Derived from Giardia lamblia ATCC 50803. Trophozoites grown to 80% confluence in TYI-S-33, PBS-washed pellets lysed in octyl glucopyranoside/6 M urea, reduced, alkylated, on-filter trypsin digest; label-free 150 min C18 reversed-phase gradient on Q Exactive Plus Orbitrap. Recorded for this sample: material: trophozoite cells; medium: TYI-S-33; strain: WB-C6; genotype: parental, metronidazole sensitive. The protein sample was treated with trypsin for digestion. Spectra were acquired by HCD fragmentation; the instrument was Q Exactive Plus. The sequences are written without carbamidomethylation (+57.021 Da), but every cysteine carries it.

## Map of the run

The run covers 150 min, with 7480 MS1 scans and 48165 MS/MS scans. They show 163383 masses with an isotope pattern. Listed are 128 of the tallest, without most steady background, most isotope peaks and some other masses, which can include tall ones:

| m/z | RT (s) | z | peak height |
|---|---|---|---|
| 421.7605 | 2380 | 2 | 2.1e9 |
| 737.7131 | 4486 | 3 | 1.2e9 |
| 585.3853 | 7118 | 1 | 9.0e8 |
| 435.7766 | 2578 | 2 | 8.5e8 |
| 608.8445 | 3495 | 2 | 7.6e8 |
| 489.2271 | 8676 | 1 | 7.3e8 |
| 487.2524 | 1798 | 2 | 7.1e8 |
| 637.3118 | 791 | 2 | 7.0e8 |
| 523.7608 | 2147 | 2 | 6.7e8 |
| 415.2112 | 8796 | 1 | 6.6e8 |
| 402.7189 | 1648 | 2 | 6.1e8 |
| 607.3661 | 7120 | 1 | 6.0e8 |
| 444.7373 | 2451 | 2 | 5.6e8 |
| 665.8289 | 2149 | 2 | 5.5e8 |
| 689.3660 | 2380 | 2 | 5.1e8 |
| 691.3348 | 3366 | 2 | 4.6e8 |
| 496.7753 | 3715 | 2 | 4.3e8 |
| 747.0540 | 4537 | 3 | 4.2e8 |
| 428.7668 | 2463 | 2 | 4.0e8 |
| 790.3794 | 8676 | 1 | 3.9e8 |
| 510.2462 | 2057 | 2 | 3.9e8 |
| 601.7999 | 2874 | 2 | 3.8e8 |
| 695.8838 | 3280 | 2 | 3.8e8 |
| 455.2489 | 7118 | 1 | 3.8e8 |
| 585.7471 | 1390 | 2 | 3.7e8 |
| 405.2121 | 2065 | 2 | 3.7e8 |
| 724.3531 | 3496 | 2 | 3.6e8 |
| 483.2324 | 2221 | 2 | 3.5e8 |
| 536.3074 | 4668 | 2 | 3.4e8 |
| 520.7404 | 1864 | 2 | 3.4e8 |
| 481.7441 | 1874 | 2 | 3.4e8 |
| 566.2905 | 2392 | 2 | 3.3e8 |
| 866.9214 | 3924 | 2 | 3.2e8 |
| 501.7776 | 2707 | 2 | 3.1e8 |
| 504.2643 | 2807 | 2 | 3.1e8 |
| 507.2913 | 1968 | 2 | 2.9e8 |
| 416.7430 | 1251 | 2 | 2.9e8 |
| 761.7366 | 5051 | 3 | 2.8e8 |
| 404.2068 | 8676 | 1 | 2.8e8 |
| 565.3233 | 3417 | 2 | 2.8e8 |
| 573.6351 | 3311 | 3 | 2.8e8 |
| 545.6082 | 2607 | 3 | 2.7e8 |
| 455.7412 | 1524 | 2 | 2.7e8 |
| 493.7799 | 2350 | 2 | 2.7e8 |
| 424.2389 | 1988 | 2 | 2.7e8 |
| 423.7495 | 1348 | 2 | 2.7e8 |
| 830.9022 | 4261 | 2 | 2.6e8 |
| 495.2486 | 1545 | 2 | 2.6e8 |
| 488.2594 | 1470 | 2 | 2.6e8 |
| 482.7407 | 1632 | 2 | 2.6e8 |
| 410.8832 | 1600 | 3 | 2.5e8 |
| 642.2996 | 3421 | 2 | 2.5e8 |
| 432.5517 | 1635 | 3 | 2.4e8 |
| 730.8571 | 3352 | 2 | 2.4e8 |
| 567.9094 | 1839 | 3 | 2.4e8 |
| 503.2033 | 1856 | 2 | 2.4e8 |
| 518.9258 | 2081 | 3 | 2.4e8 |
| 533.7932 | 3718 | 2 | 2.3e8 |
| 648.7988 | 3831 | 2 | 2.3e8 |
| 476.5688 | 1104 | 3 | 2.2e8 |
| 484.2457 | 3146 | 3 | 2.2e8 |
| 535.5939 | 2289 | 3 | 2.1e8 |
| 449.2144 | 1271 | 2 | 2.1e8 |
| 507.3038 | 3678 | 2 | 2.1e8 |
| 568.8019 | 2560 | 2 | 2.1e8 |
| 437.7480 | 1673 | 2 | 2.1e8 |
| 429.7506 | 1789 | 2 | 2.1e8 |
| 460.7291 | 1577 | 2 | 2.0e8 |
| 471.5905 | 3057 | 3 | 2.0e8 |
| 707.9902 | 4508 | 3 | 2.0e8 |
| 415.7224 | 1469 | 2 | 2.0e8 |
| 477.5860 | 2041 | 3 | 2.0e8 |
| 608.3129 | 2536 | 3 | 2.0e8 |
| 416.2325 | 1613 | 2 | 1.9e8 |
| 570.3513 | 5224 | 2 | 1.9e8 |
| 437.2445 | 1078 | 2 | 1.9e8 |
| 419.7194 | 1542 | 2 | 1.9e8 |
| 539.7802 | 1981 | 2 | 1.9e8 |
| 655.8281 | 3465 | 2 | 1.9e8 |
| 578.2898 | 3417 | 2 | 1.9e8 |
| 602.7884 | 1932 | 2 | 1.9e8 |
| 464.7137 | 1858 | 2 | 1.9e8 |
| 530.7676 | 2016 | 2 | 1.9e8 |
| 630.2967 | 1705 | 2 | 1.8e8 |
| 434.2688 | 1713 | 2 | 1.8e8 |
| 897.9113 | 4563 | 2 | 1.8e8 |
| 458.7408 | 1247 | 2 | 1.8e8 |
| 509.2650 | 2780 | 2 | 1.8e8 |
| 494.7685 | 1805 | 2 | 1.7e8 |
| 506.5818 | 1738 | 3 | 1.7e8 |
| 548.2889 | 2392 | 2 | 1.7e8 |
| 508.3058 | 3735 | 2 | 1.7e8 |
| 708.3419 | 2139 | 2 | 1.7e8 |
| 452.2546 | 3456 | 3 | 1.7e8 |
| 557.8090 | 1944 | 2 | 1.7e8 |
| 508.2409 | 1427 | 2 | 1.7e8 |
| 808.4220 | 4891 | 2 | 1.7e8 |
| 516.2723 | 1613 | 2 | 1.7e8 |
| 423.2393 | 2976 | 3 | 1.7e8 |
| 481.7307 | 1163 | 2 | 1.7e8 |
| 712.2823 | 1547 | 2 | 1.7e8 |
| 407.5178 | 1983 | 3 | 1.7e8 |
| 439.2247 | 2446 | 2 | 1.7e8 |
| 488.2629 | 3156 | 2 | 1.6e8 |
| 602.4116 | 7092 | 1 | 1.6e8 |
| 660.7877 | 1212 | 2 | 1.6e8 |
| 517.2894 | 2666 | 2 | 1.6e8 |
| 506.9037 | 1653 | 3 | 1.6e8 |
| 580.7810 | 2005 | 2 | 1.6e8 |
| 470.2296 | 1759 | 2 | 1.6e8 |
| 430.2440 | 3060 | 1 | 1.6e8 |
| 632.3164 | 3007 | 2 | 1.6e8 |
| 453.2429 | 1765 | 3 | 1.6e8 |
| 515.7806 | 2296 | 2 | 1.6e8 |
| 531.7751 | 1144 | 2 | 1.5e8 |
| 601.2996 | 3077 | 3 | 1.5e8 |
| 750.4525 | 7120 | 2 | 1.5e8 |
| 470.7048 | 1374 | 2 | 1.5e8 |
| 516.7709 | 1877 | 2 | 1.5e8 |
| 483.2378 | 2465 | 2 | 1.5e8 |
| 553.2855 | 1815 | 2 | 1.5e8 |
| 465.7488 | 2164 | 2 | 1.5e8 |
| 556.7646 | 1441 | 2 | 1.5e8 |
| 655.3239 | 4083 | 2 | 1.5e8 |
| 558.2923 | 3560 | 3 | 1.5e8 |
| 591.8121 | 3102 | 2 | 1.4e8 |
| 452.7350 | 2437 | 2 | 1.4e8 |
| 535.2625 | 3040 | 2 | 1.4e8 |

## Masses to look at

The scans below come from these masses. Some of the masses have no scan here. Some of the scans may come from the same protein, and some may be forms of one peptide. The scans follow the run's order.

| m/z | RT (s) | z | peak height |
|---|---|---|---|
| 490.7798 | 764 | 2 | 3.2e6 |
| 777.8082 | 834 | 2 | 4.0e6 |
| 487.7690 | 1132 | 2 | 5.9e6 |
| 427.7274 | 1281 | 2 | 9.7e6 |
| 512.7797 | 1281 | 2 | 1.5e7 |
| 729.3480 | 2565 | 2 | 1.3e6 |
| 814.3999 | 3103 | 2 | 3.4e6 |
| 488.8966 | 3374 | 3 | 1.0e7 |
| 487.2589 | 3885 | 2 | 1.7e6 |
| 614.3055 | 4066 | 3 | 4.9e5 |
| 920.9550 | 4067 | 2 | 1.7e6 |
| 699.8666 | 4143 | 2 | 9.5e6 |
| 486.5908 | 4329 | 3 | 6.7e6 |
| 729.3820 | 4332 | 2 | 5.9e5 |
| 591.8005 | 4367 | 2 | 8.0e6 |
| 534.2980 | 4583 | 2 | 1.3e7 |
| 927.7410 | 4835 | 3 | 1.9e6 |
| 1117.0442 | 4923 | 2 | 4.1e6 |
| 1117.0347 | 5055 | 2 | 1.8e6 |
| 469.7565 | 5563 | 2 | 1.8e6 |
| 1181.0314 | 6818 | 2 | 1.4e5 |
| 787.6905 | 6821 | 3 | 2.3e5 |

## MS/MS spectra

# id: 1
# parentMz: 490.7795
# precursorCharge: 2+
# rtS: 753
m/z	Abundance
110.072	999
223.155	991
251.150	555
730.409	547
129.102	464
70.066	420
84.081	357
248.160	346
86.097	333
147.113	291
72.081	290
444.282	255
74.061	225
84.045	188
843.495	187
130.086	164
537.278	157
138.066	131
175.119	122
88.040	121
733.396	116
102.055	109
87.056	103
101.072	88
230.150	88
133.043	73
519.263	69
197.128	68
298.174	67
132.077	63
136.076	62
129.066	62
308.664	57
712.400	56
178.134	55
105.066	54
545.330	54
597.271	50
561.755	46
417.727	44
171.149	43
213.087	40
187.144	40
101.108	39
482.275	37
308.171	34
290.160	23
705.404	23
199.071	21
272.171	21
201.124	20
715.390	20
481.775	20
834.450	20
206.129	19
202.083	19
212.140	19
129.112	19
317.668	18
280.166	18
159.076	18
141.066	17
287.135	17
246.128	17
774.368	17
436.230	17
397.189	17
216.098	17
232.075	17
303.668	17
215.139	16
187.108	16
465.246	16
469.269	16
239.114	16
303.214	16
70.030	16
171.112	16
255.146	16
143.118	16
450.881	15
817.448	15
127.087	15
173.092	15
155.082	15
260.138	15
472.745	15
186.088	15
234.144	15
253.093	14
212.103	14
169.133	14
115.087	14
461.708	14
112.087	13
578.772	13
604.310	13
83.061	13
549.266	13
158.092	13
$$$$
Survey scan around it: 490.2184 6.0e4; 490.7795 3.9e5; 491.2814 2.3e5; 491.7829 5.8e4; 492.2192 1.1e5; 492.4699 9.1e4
Peak assignments: 147.113 is y1 +K; 248.160 is y2 +T; 444.282 is y4 +PV; 545.330 is y5 +T; 730.409 is y7 +GQ; 843.495 is y8 +I; 251.150 is b2 +HI; 308.171 is b3 +G; 436.230 is b4 +Q; 537.278 is b5 +T; 317.668 is b6++ +P; 733.396 is b7 +V; 834.450 is b8 +T; 417.727 is b8++; 129.102 is y1-H2O; 130.086 is y1-NH3; 230.150 is y2-H2O; 712.400 is y7-H2O; 290.160 is b3-H2O; 519.263 is b5-H2O; 260.138 is b5-H2O++; 308.664 is b6-H2O++; 715.390 is b7-H2O; 223.155 is a2; 705.404 is a7; 481.775 is p-H2O++; 143.118 is int IG-CO; 158.092 is int GQ-CO; 169.133 is int PV-CO; 171.112 is int IG; 186.088 is int GQ; 197.128 is int PV; 201.124 is int VT; 280.166 is int TPV-H2O; 287.135 is int GQT; 298.174 is int TPV; 70.066 is P immonium; 72.081 is V immonium; 74.061 is T immonium; 84.045 is Q-NH3 immonium; 84.081 is K-NH3 immonium; 86.097 is L/I immonium; 101.072 is Q immonium; 101.108 is K immonium; 110.072 is H immonium
Peptide call: HIGQTPVTK
P(correct): 99%

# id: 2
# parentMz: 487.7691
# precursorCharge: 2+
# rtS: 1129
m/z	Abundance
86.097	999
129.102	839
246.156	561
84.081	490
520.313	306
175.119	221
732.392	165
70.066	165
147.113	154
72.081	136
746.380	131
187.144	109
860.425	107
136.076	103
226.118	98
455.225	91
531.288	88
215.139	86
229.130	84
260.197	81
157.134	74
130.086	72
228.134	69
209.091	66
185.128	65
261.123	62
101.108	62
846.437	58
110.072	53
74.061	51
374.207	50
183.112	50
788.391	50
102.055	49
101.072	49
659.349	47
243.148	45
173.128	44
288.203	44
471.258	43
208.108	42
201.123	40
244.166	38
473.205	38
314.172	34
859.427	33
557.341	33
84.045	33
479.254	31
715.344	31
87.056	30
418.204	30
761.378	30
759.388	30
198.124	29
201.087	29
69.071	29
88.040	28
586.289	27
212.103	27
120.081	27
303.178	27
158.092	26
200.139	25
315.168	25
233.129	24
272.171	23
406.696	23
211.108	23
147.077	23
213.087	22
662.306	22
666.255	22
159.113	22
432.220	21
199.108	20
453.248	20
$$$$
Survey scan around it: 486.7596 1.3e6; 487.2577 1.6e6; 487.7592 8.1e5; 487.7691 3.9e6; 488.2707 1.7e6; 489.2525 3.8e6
Peak assignments: 147.113 is y1 +K; 260.197 is y2 +L; 520.313 is y4 +PY; 732.392 is y6 +PD; 846.437 is y7 +N; 243.148 is b2 +KN; 455.225 is b4 +PD; 715.344 is b6 +PY; 129.102 is y1-H2O; 130.086 is y1-NH3; 226.118 is b2-NH3; 101.108 is a1; 479.254 is p-NH3++; 374.207 is int PYL; 473.205 is int PDPY; 586.289 is int PDPYL; 70.066 is P immonium; 84.081 is K-NH3 immonium; 86.097 is L/I immonium; 87.056 is N immonium; 88.040 is D immonium; 136.076 is Y immonium
Peptide call: KNPDPYLK
P(correct): 99%

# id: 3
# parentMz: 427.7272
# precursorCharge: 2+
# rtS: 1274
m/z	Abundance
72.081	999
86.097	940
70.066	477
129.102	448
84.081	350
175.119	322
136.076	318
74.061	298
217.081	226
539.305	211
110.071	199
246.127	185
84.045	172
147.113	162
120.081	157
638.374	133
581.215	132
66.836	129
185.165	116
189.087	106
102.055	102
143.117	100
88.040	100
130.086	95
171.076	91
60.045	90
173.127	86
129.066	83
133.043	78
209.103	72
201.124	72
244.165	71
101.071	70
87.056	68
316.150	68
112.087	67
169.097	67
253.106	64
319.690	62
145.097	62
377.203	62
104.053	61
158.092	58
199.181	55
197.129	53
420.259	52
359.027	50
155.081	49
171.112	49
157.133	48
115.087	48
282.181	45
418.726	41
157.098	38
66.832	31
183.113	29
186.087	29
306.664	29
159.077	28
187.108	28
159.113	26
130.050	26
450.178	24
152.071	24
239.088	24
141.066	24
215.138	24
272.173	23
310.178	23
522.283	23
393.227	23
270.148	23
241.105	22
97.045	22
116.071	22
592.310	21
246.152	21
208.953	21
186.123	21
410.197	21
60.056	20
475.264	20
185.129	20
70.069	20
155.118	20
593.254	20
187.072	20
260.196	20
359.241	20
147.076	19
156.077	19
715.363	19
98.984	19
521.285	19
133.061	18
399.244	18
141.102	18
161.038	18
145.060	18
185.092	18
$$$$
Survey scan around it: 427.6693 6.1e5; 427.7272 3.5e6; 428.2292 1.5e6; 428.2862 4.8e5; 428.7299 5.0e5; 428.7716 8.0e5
Peak assignments: 175.119 is y1 +R; 539.305 is y4 +INH; 638.374 is y5 +V; 319.690 is y5++; 377.203 is y6++ +D; 217.081 is b2 +TD; 316.150 is b3 +V; 158.092 is y1-NH3; 522.283 is y4-NH3; 74.061 is a1; 189.087 is a2; 418.726 is p-H2O++; 72.081 is V immonium; 86.097 is L/I immonium; 87.056 is N immonium; 88.040 is D immonium; 110.071 is H immonium; 112.087 is R-NH3 immonium
Peptide call: TDVINHR
P(correct): 85%

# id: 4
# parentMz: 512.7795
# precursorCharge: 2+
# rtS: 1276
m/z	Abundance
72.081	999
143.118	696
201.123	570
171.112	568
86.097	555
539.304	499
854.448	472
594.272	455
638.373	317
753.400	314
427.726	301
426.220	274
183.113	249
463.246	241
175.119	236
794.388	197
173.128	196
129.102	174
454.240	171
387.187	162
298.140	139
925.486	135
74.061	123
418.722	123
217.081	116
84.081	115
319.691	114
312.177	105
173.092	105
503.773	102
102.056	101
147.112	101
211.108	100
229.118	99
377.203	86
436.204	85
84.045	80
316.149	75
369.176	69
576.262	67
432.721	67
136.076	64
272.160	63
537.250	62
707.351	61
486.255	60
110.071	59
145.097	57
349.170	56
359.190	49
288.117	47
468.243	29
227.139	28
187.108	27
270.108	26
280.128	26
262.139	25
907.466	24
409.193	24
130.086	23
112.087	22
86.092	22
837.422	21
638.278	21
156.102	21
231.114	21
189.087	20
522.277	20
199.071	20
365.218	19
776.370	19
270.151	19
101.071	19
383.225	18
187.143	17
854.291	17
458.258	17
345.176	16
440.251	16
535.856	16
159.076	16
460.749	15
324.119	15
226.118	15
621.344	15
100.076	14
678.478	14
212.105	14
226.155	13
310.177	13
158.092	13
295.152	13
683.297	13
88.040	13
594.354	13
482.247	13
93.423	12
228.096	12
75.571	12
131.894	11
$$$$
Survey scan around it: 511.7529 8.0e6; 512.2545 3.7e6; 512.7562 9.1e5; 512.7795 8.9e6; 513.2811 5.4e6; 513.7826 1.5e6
Compared with scan 3, the neutral mass is about 170.10 Da heavier. The two peak together, so the shorter may have broken off the longer in the ion source. Shared peaks include that scan's y1, y4, y5, y5++ and y6++. Shifted by that mass: that scan's b2 to 387.187 (b4 here), b3 to 486.255 (b5 here).
Peak assignments: 175.119 is y1 +R; 312.177 is y2 +H; 426.220 is y3 +N; 539.304 is y4 +I; 638.373 is y5 +V; 319.691 is y5++; 753.400 is y6 +D; 377.203 is y6++; 854.448 is y7 +T; 427.726 is y7++; 925.486 is y8 +A; 463.246 is y8++; 171.112 is b2 +VA; 272.160 is b3 +T; 387.187 is b4 +D; 486.255 is b5 +V; 158.092 is y1-NH3; 295.152 is y2-NH3; 409.193 is y3-NH3; 522.277 is y4-NH3; 621.344 is y5-NH3; 837.422 is y7-NH3; 418.722 is y7-H2O++; 907.466 is y8-H2O; 454.240 is y8-H2O++; 369.176 is b4-H2O; 468.243 is b5-H2O; 143.118 is a2; 359.190 is a4; 458.258 is a5; 503.773 is p-H2O++; 145.097 is int AT-CO; 173.092 is int AT; 189.087 is int TD-CO; 199.071 is int TD-H2O; 217.081 is int TD; 270.108 is int ATD-H2O; 288.117 is int ATD; 298.140 is int TDV-H2O; 316.149 is int TDV; 72.081 is V immonium; 74.061 is T immonium; 86.097 is L/I immonium; 88.040 is D immonium; 110.071 is H immonium; 112.087 is R-NH3 immonium
Peptide call: VATDVINHR
P(correct): 99%

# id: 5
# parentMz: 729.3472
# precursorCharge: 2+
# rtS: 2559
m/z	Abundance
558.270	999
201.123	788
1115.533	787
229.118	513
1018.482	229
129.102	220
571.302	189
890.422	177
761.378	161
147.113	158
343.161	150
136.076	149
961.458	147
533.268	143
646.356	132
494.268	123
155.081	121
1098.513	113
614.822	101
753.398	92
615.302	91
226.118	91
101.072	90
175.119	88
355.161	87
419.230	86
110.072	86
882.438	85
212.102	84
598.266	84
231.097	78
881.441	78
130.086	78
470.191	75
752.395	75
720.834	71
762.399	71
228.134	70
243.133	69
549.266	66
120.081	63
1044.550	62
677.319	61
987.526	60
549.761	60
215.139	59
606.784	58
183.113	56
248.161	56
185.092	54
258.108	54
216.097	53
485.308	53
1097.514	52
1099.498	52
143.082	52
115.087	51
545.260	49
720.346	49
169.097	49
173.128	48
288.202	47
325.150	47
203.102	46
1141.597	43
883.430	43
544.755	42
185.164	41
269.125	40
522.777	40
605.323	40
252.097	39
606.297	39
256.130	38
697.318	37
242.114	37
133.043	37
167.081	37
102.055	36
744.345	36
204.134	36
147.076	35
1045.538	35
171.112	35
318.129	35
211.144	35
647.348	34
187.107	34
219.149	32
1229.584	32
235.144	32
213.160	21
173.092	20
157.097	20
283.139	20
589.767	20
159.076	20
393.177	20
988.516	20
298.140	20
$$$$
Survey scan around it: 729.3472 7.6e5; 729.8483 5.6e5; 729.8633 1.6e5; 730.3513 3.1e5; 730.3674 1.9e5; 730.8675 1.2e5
Peak assignments: 147.113 is y1 +K; 248.161 is y2 +T; 419.230 is y4 +GN; 533.268 is y5 +N; 646.356 is y6 +L; 761.378 is y7 +D; 890.422 is y8 +E; 961.458 is y9 +A; 1018.482 is y10 +G; 1115.533 is y11 +P; 558.270 is y11++; 1229.584 is y12 +N; 229.118 is b2 +DL; 343.161 is b3 +N; 697.318 is b7; 129.102 is y1-H2O; 130.086 is y1-NH3; 744.345 is y7-NH3; 1097.514 is y11-H2O; 1098.513 is y11-NH3; 549.266 is y11-H2O++; 549.761 is y11-NH3++; 606.784 is y12-NH3++; 325.150 is b3-H2O; 201.123 is a2; 720.346 is p-H2O++; 720.834 is p-NH3++; 155.081 is int PG; 212.102 is int NP; 216.097 is int NT; 226.118 is int PGA; 228.134 is int LN; 258.108 is int GAE; 269.125 is int NPG; 355.161 is int PGAE; 470.191 is int PGAED; 102.055 is E immonium
Peptide call: DLNPGAEDLNGNTK
P(correct): 99%

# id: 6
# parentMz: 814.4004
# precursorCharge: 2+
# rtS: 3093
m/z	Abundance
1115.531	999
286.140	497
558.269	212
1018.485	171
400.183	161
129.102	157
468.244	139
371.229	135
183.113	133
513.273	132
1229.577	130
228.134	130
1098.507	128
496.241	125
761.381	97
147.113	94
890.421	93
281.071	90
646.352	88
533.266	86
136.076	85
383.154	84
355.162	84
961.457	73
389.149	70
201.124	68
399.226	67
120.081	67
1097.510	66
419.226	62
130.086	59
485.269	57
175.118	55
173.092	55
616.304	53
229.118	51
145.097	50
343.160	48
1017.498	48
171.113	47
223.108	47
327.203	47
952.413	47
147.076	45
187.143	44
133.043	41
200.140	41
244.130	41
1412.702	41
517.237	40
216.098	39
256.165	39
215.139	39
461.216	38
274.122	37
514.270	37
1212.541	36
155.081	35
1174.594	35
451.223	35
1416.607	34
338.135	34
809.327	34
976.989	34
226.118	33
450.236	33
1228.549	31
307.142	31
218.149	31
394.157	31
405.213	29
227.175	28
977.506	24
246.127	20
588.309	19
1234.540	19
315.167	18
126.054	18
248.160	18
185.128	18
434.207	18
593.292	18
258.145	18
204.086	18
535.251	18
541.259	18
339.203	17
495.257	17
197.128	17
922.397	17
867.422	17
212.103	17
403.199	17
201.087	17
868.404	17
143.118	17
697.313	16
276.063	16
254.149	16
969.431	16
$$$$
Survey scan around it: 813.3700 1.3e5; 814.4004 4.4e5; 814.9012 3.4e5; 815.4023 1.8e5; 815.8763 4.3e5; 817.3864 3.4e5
Relative to scan 5, the neutral mass is about 170.11 Da heavier. The peaks in common include scan 5's y6, y7, y8, y9, y10, y11, y11++ and y12. Shifted by that mass: scan 5's b2 to 399.226 (b4 here), b7 to 867.422 (b9 here).
Peak assignments: 147.113 is y1 +K; 248.160 is y2 +T; 419.226 is y4 +GN; 533.266 is y5 +N; 646.352 is y6 +L; 761.381 is y7 +D; 890.421 is y8 +E; 961.457 is y9 +A; 1018.485 is y10 +G; 1115.531 is y11 +P; 558.269 is y11++; 1229.577 is y12 +N; 171.113 is b2 +LG; 286.140 is b3 +D; 399.226 is b4 +L; 867.422 is b9; 129.102 is y1-H2O; 130.086 is y1-NH3; 1097.510 is y11-H2O; 1098.507 is y11-NH3; 1212.541 is y12-NH3; 495.257 is b5-H2O; 496.241 is b5-NH3; 593.292 is b6-NH3; 143.118 is a2; 258.145 is a3; 371.229 is a4; 155.081 is int PG; 173.092 is int AE-CO; 200.140 is int LN-CO; 201.087 is int AE; 201.124 is int DL-CO; 212.103 is int NP; 216.098 is int NT; 226.118 is int PGA; 228.134 is int LN; 229.118 is int DL; 343.160 is int DLN; 355.162 is int PGAE; 400.183 is int GDLN
Peptide call: LGDLNPGAEDLNGNTK
P(correct): 99%

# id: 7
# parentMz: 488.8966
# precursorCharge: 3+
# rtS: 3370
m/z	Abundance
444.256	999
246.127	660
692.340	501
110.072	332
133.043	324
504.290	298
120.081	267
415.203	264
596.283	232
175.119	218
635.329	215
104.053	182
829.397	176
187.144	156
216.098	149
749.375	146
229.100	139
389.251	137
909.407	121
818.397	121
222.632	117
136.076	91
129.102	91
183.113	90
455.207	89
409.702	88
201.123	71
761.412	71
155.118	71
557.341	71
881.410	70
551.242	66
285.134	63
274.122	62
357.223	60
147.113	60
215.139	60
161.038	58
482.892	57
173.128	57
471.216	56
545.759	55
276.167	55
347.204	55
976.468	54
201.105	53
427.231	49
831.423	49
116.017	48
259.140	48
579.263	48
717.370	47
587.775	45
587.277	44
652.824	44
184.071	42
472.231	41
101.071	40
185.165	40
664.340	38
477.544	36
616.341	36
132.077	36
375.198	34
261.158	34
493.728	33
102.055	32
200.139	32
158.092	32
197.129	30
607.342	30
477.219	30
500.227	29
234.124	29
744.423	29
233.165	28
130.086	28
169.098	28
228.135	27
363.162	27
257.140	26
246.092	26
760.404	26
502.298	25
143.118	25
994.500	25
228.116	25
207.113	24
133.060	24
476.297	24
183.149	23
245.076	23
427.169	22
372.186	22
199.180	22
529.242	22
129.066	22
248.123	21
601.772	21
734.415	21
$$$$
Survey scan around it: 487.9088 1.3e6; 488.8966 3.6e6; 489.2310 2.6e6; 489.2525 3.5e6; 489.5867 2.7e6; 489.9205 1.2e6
Peak assignments: 175.119 is y1 +R; 276.167 is y2 +T; 389.251 is y3 +I; 692.340 is y6 +GMD; 829.397 is y7 +H; 415.203 is y7++; 976.468 is y8 +F; 545.759 is y9++ +N; 596.283 is y10++ +T; 652.824 is y11++ +L; 274.122 is b2 +CL; 158.092 is y1-NH3; 259.140 is y2-NH3; 587.277 is y10-H2O++; 587.775 is y10-NH3++; 133.043 is a1; 246.127 is a2; 482.892 is p-H2O+++; 187.144 is int LT-CO; 197.129 is int LT-H2O; 215.139 is int LT; 216.098 is int TN; 257.140 is int FH-CO; 285.134 is int FH; 500.227 is int TNFH; 104.053 is M immonium; 110.072 is H immonium; 120.081 is F immonium
Peptide call: CLTNFHGMDITR
P(correct): 99%

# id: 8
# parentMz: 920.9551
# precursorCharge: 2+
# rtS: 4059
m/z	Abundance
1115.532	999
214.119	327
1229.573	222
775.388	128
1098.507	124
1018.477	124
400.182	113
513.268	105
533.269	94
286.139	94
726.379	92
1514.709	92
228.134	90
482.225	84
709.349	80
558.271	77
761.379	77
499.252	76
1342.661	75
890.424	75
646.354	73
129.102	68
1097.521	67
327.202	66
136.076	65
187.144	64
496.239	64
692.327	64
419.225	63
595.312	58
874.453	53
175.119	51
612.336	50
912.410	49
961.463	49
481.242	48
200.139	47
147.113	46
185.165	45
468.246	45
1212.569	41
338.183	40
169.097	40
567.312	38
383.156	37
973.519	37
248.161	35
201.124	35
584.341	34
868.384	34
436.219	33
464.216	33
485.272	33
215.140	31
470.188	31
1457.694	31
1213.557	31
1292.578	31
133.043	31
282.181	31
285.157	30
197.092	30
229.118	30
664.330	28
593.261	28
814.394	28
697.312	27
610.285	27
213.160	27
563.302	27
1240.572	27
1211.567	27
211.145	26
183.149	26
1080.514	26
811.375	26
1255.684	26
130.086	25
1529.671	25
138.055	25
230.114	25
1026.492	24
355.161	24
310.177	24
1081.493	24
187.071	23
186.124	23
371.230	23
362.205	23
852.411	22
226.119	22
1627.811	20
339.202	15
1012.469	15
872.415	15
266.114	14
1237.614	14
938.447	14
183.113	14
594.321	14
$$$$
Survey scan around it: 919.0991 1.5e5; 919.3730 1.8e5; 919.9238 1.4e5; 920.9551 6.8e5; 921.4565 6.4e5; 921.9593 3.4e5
Against scan 6, this peptide measures about 213.11 Da heavier. Shared peaks include scan 6's y6, y7, y8, y9, y10, y11, y11++ and y12. Moved by the same mass: scan 6's b3 to 499.252 (b5 here), b4 to 612.336 (b6 here).
Peak assignments: 147.113 is y1 +K; 248.161 is y2 +T; 362.205 is y3 +N; 419.225 is y4 +G; 533.269 is y5 +N; 646.354 is y6 +L; 761.379 is y7 +D; 890.424 is y8 +E; 961.463 is y9 +A; 1018.477 is y10 +G; 1115.532 is y11 +P; 558.271 is y11++; 1229.573 is y12 +N; 1342.661 is y13 +L; 1457.694 is y14 +D; 1514.709 is y15 +G; 814.394 is y16++ +L; 214.119 is b2 +VN; 327.202 is b3 +L; 499.252 is b5 +GD; 612.336 is b6 +L; 726.379 is b7 +N; 129.102 is y1-H2O; 130.086 is y1-NH3; 872.415 is y8-H2O; 1097.521 is y11-H2O; 1098.507 is y11-NH3; 1211.567 is y12-H2O; 197.092 is b2-NH3; 310.177 is b3-NH3; 482.225 is b5-NH3; 594.321 is b6-H2O; 595.312 is b6-NH3; 709.349 is b7-NH3; 186.124 is a2; 584.341 is a6; 200.139 is int NL-CO; 201.124 is int DL-CO; 226.119 is int PGA; 228.134 is int NL; 229.118 is int DL; 285.157 is int NLG; 286.139 is int LGD; 355.161 is int PGAE; 400.182 is int NLGD; 470.188 is int PGAED
Peptide call: VNLGDLNPGAEDLNGNTK
P(correct): 99%

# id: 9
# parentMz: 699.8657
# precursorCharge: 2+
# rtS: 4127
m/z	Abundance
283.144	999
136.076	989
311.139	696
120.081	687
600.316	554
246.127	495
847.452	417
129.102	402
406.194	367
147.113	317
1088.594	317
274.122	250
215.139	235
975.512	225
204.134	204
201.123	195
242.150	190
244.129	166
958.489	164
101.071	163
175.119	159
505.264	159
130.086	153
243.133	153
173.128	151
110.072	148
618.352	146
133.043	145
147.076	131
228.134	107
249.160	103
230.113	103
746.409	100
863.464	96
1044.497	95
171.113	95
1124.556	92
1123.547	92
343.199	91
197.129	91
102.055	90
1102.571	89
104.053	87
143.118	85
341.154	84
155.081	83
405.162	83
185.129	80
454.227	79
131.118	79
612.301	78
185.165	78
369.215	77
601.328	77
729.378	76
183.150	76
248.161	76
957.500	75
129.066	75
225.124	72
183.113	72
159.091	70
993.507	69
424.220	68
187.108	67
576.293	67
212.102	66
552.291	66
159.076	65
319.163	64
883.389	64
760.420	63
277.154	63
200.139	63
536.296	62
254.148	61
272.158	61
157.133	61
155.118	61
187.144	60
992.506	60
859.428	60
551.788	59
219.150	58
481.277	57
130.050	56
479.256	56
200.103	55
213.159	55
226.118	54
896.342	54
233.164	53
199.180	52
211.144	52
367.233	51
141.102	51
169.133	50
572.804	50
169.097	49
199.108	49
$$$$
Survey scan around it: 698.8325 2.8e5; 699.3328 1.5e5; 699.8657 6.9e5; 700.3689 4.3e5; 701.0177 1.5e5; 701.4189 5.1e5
Peak assignments: 147.113 is y1 +K; 204.134 is y2 +G; 319.163 is y3 +D; 406.194 is y4 +S; 505.264 is y5 +V; 618.352 is y6 +L; 746.409 is y7 +Q; 847.452 is y8 +T; 975.512 is y9 +Q; 1088.594 is y10 +L; 311.139 is b2 +FY; 424.220 is b3 +L; 552.291 is b4 +Q; 129.102 is y1-H2O; 130.086 is y1-NH3; 187.108 is y2-NH3; 601.328 is y6-NH3; 729.378 is y7-NH3; 957.500 is y9-H2O; 958.489 is y9-NH3; 479.256 is y9-H2O++; 536.296 is y10-NH3++; 283.144 is a2; 185.165 is int LV-CO; 212.102 is int QT-H2O; 213.159 is int LV; 230.113 is int QT; 242.150 is int LQ; 249.160 is int YL-CO; 277.154 is int YL; 343.199 is int LQT; 101.071 is Q immonium; 120.081 is F immonium; 136.076 is Y immonium
Peptide call: FYLQTQLVSDGK
P(correct): 99%

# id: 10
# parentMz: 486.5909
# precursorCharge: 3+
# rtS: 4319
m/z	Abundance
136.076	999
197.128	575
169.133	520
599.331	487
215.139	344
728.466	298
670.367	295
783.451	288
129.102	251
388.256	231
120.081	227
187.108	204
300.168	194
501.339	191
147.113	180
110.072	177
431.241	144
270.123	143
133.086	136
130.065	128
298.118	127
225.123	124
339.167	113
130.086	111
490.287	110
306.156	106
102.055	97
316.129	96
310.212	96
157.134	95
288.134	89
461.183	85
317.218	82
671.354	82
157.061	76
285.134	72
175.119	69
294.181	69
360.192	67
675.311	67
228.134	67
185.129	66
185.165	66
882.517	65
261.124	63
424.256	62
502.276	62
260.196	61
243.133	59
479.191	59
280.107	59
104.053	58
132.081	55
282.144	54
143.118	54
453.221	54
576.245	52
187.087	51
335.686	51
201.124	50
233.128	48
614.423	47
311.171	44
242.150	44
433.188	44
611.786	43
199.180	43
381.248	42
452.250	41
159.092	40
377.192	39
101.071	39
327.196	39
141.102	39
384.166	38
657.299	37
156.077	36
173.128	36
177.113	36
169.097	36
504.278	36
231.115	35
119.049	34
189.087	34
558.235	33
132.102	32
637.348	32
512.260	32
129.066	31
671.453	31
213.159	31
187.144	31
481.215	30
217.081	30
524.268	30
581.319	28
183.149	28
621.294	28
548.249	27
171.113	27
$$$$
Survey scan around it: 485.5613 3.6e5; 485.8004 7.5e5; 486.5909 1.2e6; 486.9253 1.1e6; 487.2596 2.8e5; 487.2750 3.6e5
Peak assignments: 147.113 is y1 +K; 294.181 is y2 +F; 431.241 is y3 +H; 502.276 is y4 +A; 599.331 is y5 +P; 300.168 is y5++; 670.367 is y6 +A; 335.686 is y6++; 783.451 is y7 +I; 882.517 is y8 +V; 490.287 is y9++ +P; 327.196 is y9+++; 316.129 is b2 +EW; 479.191 is b3 +Y; 576.245 is b4 +P; 675.311 is b5 +V; 129.102 is y1-H2O; 130.086 is y1-NH3; 298.118 is b2-H2O; 461.183 is b3-H2O; 558.235 is b4-H2O; 657.299 is b5-H2O; 102.055 is a1; 288.134 is a2; 548.249 is a4; 141.102 is int AP-CO; 157.134 is int IA-CO; 169.097 is int AP; 169.133 is int PV-CO; 185.129 is int IA; 185.165 is int VI-CO; 197.128 is int PV; 213.159 is int VI; 233.128 is int YP-CO; 261.124 is int YP; 285.134 is int HF; 306.156 is int PAH; 310.212 is int PVI; 360.192 is int YPV; 377.192 is int APAH; 381.248 is int PVIA; 453.221 is int PAHF; 110.072 is H immonium; 120.081 is F immonium; 136.076 is Y immonium; 159.092 is W immonium
Peptide call: EWYPVIAPAHFK
P(correct): 99%

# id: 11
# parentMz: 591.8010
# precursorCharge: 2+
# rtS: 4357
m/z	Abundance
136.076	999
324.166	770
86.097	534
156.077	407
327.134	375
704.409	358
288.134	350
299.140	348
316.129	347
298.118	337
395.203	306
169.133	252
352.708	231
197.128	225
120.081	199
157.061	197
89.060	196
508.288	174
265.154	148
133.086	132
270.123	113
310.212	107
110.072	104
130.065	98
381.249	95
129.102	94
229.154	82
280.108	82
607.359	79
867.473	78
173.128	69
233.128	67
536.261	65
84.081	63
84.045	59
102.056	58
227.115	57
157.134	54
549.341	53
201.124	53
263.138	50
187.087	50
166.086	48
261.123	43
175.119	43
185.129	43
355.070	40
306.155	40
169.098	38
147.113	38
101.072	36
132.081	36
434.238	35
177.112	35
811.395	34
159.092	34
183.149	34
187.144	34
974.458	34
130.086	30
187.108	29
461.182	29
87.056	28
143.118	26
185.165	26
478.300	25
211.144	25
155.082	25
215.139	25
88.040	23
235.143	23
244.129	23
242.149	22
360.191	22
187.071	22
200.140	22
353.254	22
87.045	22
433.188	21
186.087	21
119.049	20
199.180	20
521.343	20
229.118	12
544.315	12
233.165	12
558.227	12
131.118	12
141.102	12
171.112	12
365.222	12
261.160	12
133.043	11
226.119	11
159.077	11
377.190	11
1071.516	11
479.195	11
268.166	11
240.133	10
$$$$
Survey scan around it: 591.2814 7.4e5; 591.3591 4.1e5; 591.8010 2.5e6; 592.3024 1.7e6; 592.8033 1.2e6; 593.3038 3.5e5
Compared with scan 10, the neutral mass is about 275.16 Da lighter. The peaks in common include scan 10's b2 and b3. Shifted by that mass: that scan's y3 to 156.077 (y1 here), y4 to 227.115 (y2 here), y5 to 324.166 (y3 here), y6 to 395.203 (y4 here), y7 to 508.288 (y5 here).
Peak assignments: 156.077 is y1 +H; 227.115 is y2 +A; 324.166 is y3 +P; 395.203 is y4 +A; 508.288 is y5 +I; 607.359 is y6 +V; 704.409 is y7 +P; 352.708 is y7++; 867.473 is y8 +Y; 434.238 is y8++; 316.129 is b2 +EW; 479.195 is b3 +Y; 306.155 is y3-H2O; 377.190 is y4-H2O; 298.118 is b2-H2O; 461.182 is b3-H2O; 102.056 is a1; 288.134 is a2; 141.102 is int AP-CO; 157.134 is int IA-CO; 169.098 is int AP; 169.133 is int PV-CO; 185.129 is int IA; 197.128 is int PV; 233.128 is int YP-CO; 240.133 is int APA; 261.123 is int YP; 310.212 is int PVI; 360.191 is int YPV; 381.249 is int PVIA; 478.300 is int PVIAP; 549.341 is int PVIAPA; 84.045 is E-H2O immonium; 86.097 is L/I immonium; 110.072 is H immonium; 136.076 is Y immonium; 159.092 is W immonium
Peptide call: EWYPVIAPAH
P(correct): 99%

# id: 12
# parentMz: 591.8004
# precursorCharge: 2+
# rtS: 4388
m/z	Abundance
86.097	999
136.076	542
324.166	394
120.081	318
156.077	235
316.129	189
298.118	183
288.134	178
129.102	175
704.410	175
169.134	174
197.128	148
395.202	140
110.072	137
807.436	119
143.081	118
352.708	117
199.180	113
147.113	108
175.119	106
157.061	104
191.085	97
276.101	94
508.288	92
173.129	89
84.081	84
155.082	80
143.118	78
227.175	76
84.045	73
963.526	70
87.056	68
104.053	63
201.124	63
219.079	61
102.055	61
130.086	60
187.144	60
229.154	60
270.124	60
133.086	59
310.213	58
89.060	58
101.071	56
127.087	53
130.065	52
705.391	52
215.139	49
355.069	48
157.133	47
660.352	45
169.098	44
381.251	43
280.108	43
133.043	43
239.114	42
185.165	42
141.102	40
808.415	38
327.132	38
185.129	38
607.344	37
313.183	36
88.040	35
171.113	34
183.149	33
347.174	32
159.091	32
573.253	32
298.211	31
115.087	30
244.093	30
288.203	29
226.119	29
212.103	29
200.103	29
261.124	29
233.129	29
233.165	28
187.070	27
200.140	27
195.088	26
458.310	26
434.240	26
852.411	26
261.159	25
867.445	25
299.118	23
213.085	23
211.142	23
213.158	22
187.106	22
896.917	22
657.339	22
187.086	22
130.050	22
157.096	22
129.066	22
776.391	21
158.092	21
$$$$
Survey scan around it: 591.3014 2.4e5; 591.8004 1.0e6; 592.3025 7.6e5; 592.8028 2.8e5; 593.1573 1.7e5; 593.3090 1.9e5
Same precursor as scan 11. Recurring here: scan 11's b2, y1, y3, y4, y5, y7, y7++ and y8++.
Peak assignments: 156.077 is y1 +H; 324.166 is y3 +PA; 395.202 is y4 +A; 508.288 is y5 +I; 704.410 is y7 +PV; 352.708 is y7++; 434.240 is y8++ +Y; 316.129 is b2 +EW; 298.118 is b2-H2O; 102.055 is a1; 288.134 is a2; 141.102 is int AP-CO; 157.133 is int IA-CO; 169.098 is int AP; 169.134 is int PV-CO; 185.129 is int IA; 185.165 is int VI-CO; 197.128 is int PV; 213.158 is int VI; 233.129 is int YP-CO; 261.124 is int YP; 310.213 is int PVI; 381.251 is int PVIA; 84.045 is E-H2O immonium; 86.097 is L/I immonium; 110.072 is H immonium; 136.076 is Y immonium; 159.091 is W immonium
Peptide call: EWYPVIAPAH
P(correct): 99%

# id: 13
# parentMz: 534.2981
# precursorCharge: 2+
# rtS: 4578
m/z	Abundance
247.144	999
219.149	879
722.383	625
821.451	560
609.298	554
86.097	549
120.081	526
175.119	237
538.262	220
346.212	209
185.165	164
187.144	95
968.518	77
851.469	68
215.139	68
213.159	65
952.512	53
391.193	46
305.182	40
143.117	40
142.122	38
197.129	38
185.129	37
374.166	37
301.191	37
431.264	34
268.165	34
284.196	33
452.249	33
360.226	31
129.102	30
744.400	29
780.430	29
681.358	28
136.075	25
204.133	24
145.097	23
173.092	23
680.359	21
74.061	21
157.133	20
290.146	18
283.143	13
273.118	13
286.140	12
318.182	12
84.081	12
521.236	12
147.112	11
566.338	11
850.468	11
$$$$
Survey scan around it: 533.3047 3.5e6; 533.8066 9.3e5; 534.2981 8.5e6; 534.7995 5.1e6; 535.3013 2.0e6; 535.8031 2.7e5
Peak assignments: 175.119 is y1 +R; 290.146 is y2 +D; 391.193 is y3 +T; 538.262 is y4 +F; 609.298 is y5 +A; 722.383 is y6 +I; 821.451 is y7 +V; 968.518 is y8 +F; 247.144 is b2 +VF; 346.212 is b3 +V; 273.118 is y2-NH3; 374.166 is y3-NH3; 521.236 is y4-NH3; 219.149 is a2; 157.133 is int IA-CO; 185.129 is int IA; 185.165 is int VI-CO; 213.159 is int VI; 284.196 is int VIA; 360.226 is int FVI; 431.264 is int FVIA; 74.061 is T immonium; 86.097 is L/I immonium; 120.081 is F immonium
Peptide call: VFVIAFTDR
P(correct): 99%

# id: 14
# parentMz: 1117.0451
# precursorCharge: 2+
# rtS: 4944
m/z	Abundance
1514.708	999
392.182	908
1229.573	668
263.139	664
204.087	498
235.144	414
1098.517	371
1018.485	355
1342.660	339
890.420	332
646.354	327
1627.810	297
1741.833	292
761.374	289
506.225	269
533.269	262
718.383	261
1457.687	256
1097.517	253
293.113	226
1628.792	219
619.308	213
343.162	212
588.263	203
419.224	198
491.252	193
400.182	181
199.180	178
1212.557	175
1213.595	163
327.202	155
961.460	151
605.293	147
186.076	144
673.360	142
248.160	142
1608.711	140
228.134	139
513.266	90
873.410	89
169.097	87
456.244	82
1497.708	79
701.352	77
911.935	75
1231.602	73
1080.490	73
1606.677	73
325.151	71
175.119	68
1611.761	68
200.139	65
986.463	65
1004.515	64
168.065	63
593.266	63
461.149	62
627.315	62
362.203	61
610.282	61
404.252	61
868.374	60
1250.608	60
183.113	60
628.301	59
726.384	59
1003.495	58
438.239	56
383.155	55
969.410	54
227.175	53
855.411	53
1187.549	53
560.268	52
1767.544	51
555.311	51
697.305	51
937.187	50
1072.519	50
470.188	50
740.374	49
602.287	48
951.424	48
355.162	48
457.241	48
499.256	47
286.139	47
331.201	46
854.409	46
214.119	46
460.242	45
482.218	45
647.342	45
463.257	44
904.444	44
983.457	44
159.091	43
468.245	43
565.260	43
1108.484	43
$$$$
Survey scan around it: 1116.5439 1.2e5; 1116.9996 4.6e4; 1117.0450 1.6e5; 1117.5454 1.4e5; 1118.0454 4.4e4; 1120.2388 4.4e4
Peak assignments: 248.160 is y2 +TK; 362.203 is y3 +N; 419.224 is y4 +G; 533.269 is y5 +N; 646.354 is y6 +L; 761.374 is y7 +D; 961.460 is y9 +AE; 1018.485 is y10 +G; 1229.573 is y12 +NP; 1457.687 is y14 +DL; 1514.708 is y15 +G; 1627.810 is y16 +L; 1741.833 is y17 +N; 263.139 is b2 +VY; 392.182 is b3 +E; 491.252 is b4 +V; 605.293 is b5 +N; 718.383 is b6 +L; 890.420 is b8 +GD; 1342.660 is b13; 1097.517 is y11-H2O; 1098.517 is y11-NH3; 1212.557 is y12-NH3; 588.263 is b5-NH3; 701.352 is b6-NH3; 873.410 is b8-NH3; 235.144 is a2; 463.257 is a4; 200.139 is int NL-CO; 214.119 is int VN; 228.134 is int NL; 286.139 is int LGD; 293.113 is int YE; 325.151 is int EVN-H2O; 327.202 is int VNL; 343.162 is int EVN; 355.162 is int PGAE; 400.182 is int NLGD; 456.244 is int EVNL; 470.188 is int PGAED; 506.225 is int YEVN
Peptide call: VYEVNLGDLNPGAEDLNGNTK selected as M+1
P(correct): 99%

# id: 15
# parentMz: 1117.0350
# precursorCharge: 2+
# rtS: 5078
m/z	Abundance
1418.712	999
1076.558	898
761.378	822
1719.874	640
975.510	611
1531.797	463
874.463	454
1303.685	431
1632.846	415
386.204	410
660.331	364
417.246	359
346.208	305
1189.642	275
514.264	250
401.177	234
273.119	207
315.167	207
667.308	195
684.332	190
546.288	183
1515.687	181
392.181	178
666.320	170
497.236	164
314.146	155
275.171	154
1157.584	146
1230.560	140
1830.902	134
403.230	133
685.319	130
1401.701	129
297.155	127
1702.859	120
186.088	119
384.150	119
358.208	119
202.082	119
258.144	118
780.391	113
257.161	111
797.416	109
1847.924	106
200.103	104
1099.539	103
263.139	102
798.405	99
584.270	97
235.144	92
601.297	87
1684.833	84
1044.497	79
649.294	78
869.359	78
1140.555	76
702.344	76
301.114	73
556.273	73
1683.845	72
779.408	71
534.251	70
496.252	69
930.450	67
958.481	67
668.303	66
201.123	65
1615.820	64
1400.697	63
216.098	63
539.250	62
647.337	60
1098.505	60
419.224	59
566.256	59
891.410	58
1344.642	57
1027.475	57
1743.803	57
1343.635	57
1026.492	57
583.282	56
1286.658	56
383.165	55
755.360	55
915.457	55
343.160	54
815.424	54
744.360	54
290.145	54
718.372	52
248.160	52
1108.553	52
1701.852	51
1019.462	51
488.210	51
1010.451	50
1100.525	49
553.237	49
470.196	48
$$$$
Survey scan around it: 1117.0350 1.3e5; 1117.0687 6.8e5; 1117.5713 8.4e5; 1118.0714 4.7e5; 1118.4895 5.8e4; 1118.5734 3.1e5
Peak assignments: 248.160 is y2 +TK; 419.224 is y4 +GN; 534.251 is y5 +N[+0.9840]; 647.337 is y6 +L; 891.410 is y8 +ED; 1019.462 is y10 +GA; 1230.560 is y12 +NP; 1343.635 is y13 +L; 1515.687 is y15 +GD; 263.139 is b2 +VY; 392.181 is b3 +E; 718.372 is b6 +VNL; 1098.505 is y11-H2O; 1099.539 is b10-H2O; 1100.525 is b10-NH3; 235.144 is a2; 1344.642 is y13 isotope
Peptide call: VYEVNLGDLNPGAEDLN[+0.9840]GNTK
P(correct): 90%

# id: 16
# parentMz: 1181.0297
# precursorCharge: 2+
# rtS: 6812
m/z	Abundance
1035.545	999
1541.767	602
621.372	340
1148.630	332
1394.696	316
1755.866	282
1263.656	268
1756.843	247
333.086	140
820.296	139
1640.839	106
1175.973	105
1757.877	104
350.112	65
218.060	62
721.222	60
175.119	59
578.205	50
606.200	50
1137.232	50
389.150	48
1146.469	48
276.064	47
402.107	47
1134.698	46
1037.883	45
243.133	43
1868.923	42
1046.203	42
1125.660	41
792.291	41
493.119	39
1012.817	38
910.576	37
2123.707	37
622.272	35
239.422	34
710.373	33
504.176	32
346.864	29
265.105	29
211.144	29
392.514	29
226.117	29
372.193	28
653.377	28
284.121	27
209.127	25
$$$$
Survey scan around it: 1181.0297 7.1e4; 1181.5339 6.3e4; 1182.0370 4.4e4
Peak assignments: 175.119 is y1 +R; 621.372 is y5; 1035.545 is y9; 1148.630 is y10 +I; 1263.656 is y11 +D; 1394.696 is y12 +M; 1541.767 is y13 +F; 1640.839 is y14 +V; 1755.866 is y15 +D; 218.060 is b2 +GC; 333.086 is b3 +D; 493.119 is b4 +C; 606.200 is b5 +I; 721.222 is b6 +D; 820.296 is b7 +V; 578.205 is a5; 211.144 is int IP; 276.064 is int CD; 389.150 is int DCI; 504.176 is int DCID
Peptide call: GCDCIDVFMDIPTTDGYLLR
P(correct): 99%

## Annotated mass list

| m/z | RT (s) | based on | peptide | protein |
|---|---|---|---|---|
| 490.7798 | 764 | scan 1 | HIGQTPVTK | GL50803_16265 |
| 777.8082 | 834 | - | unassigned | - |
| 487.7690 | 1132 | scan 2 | KNPDPYLK | GL50803_16265 |
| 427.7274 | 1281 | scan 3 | TDVINHR | GL50803_16265 |
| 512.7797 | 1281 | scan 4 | VATDVINHR | GL50803_16265 |
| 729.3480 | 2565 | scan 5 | DLNPGAEDLNGNTK | GL50803_16265 |
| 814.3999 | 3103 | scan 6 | LGDLNPGAEDLNGNTK | GL50803_16265 |
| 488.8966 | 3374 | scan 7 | CLTNFHGMDITR | GL50803_16265 |
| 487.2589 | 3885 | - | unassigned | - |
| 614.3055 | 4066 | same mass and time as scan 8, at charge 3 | VNLGDLNPGAEDLNGNTK | GL50803_16265 |
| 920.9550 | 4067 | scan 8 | VNLGDLNPGAEDLNGNTK | GL50803_16265 |
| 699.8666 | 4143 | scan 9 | FYLQTQLVSDGK | GL50803_16265 |
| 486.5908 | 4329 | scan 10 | EWYPVIAPAHFK | GL50803_16265 |
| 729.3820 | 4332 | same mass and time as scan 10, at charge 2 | EWYPVIAPAHFK | GL50803_16265 |
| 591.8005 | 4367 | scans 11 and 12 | EWYPVIAPAH | GL50803_16265 |
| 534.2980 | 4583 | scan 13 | VFVIAFTDR | GL50803_16265 |
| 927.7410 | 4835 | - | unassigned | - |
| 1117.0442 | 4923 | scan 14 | VYEVNLGDLNPGAEDLNGNTK selected as M+1 | GL50803_16265 |
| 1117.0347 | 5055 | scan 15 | VYEVNLGDLNPGAEDLN[+0.9840]GNTK | GL50803_16265 |
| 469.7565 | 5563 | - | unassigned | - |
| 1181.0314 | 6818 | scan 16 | GCDCIDVFMDIPTTDGYLLR | GL50803_16265 |
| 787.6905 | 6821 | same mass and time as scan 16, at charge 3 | GCDCIDVFMDIPTTDGYLLR | GL50803_16265 |

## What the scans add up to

- Scans 1, 2, 3, 4, 5, 6, 7, 8, 9, 10, 11, 12, 13, 14, 15 and 16: 14 peptides of Small ribosomal subunit protein eS1 (GL50803_16265, A8BS79). These scans cover residues 17-24, 26-37, 40-48, 54-107 and 117-145 of its 248 residues.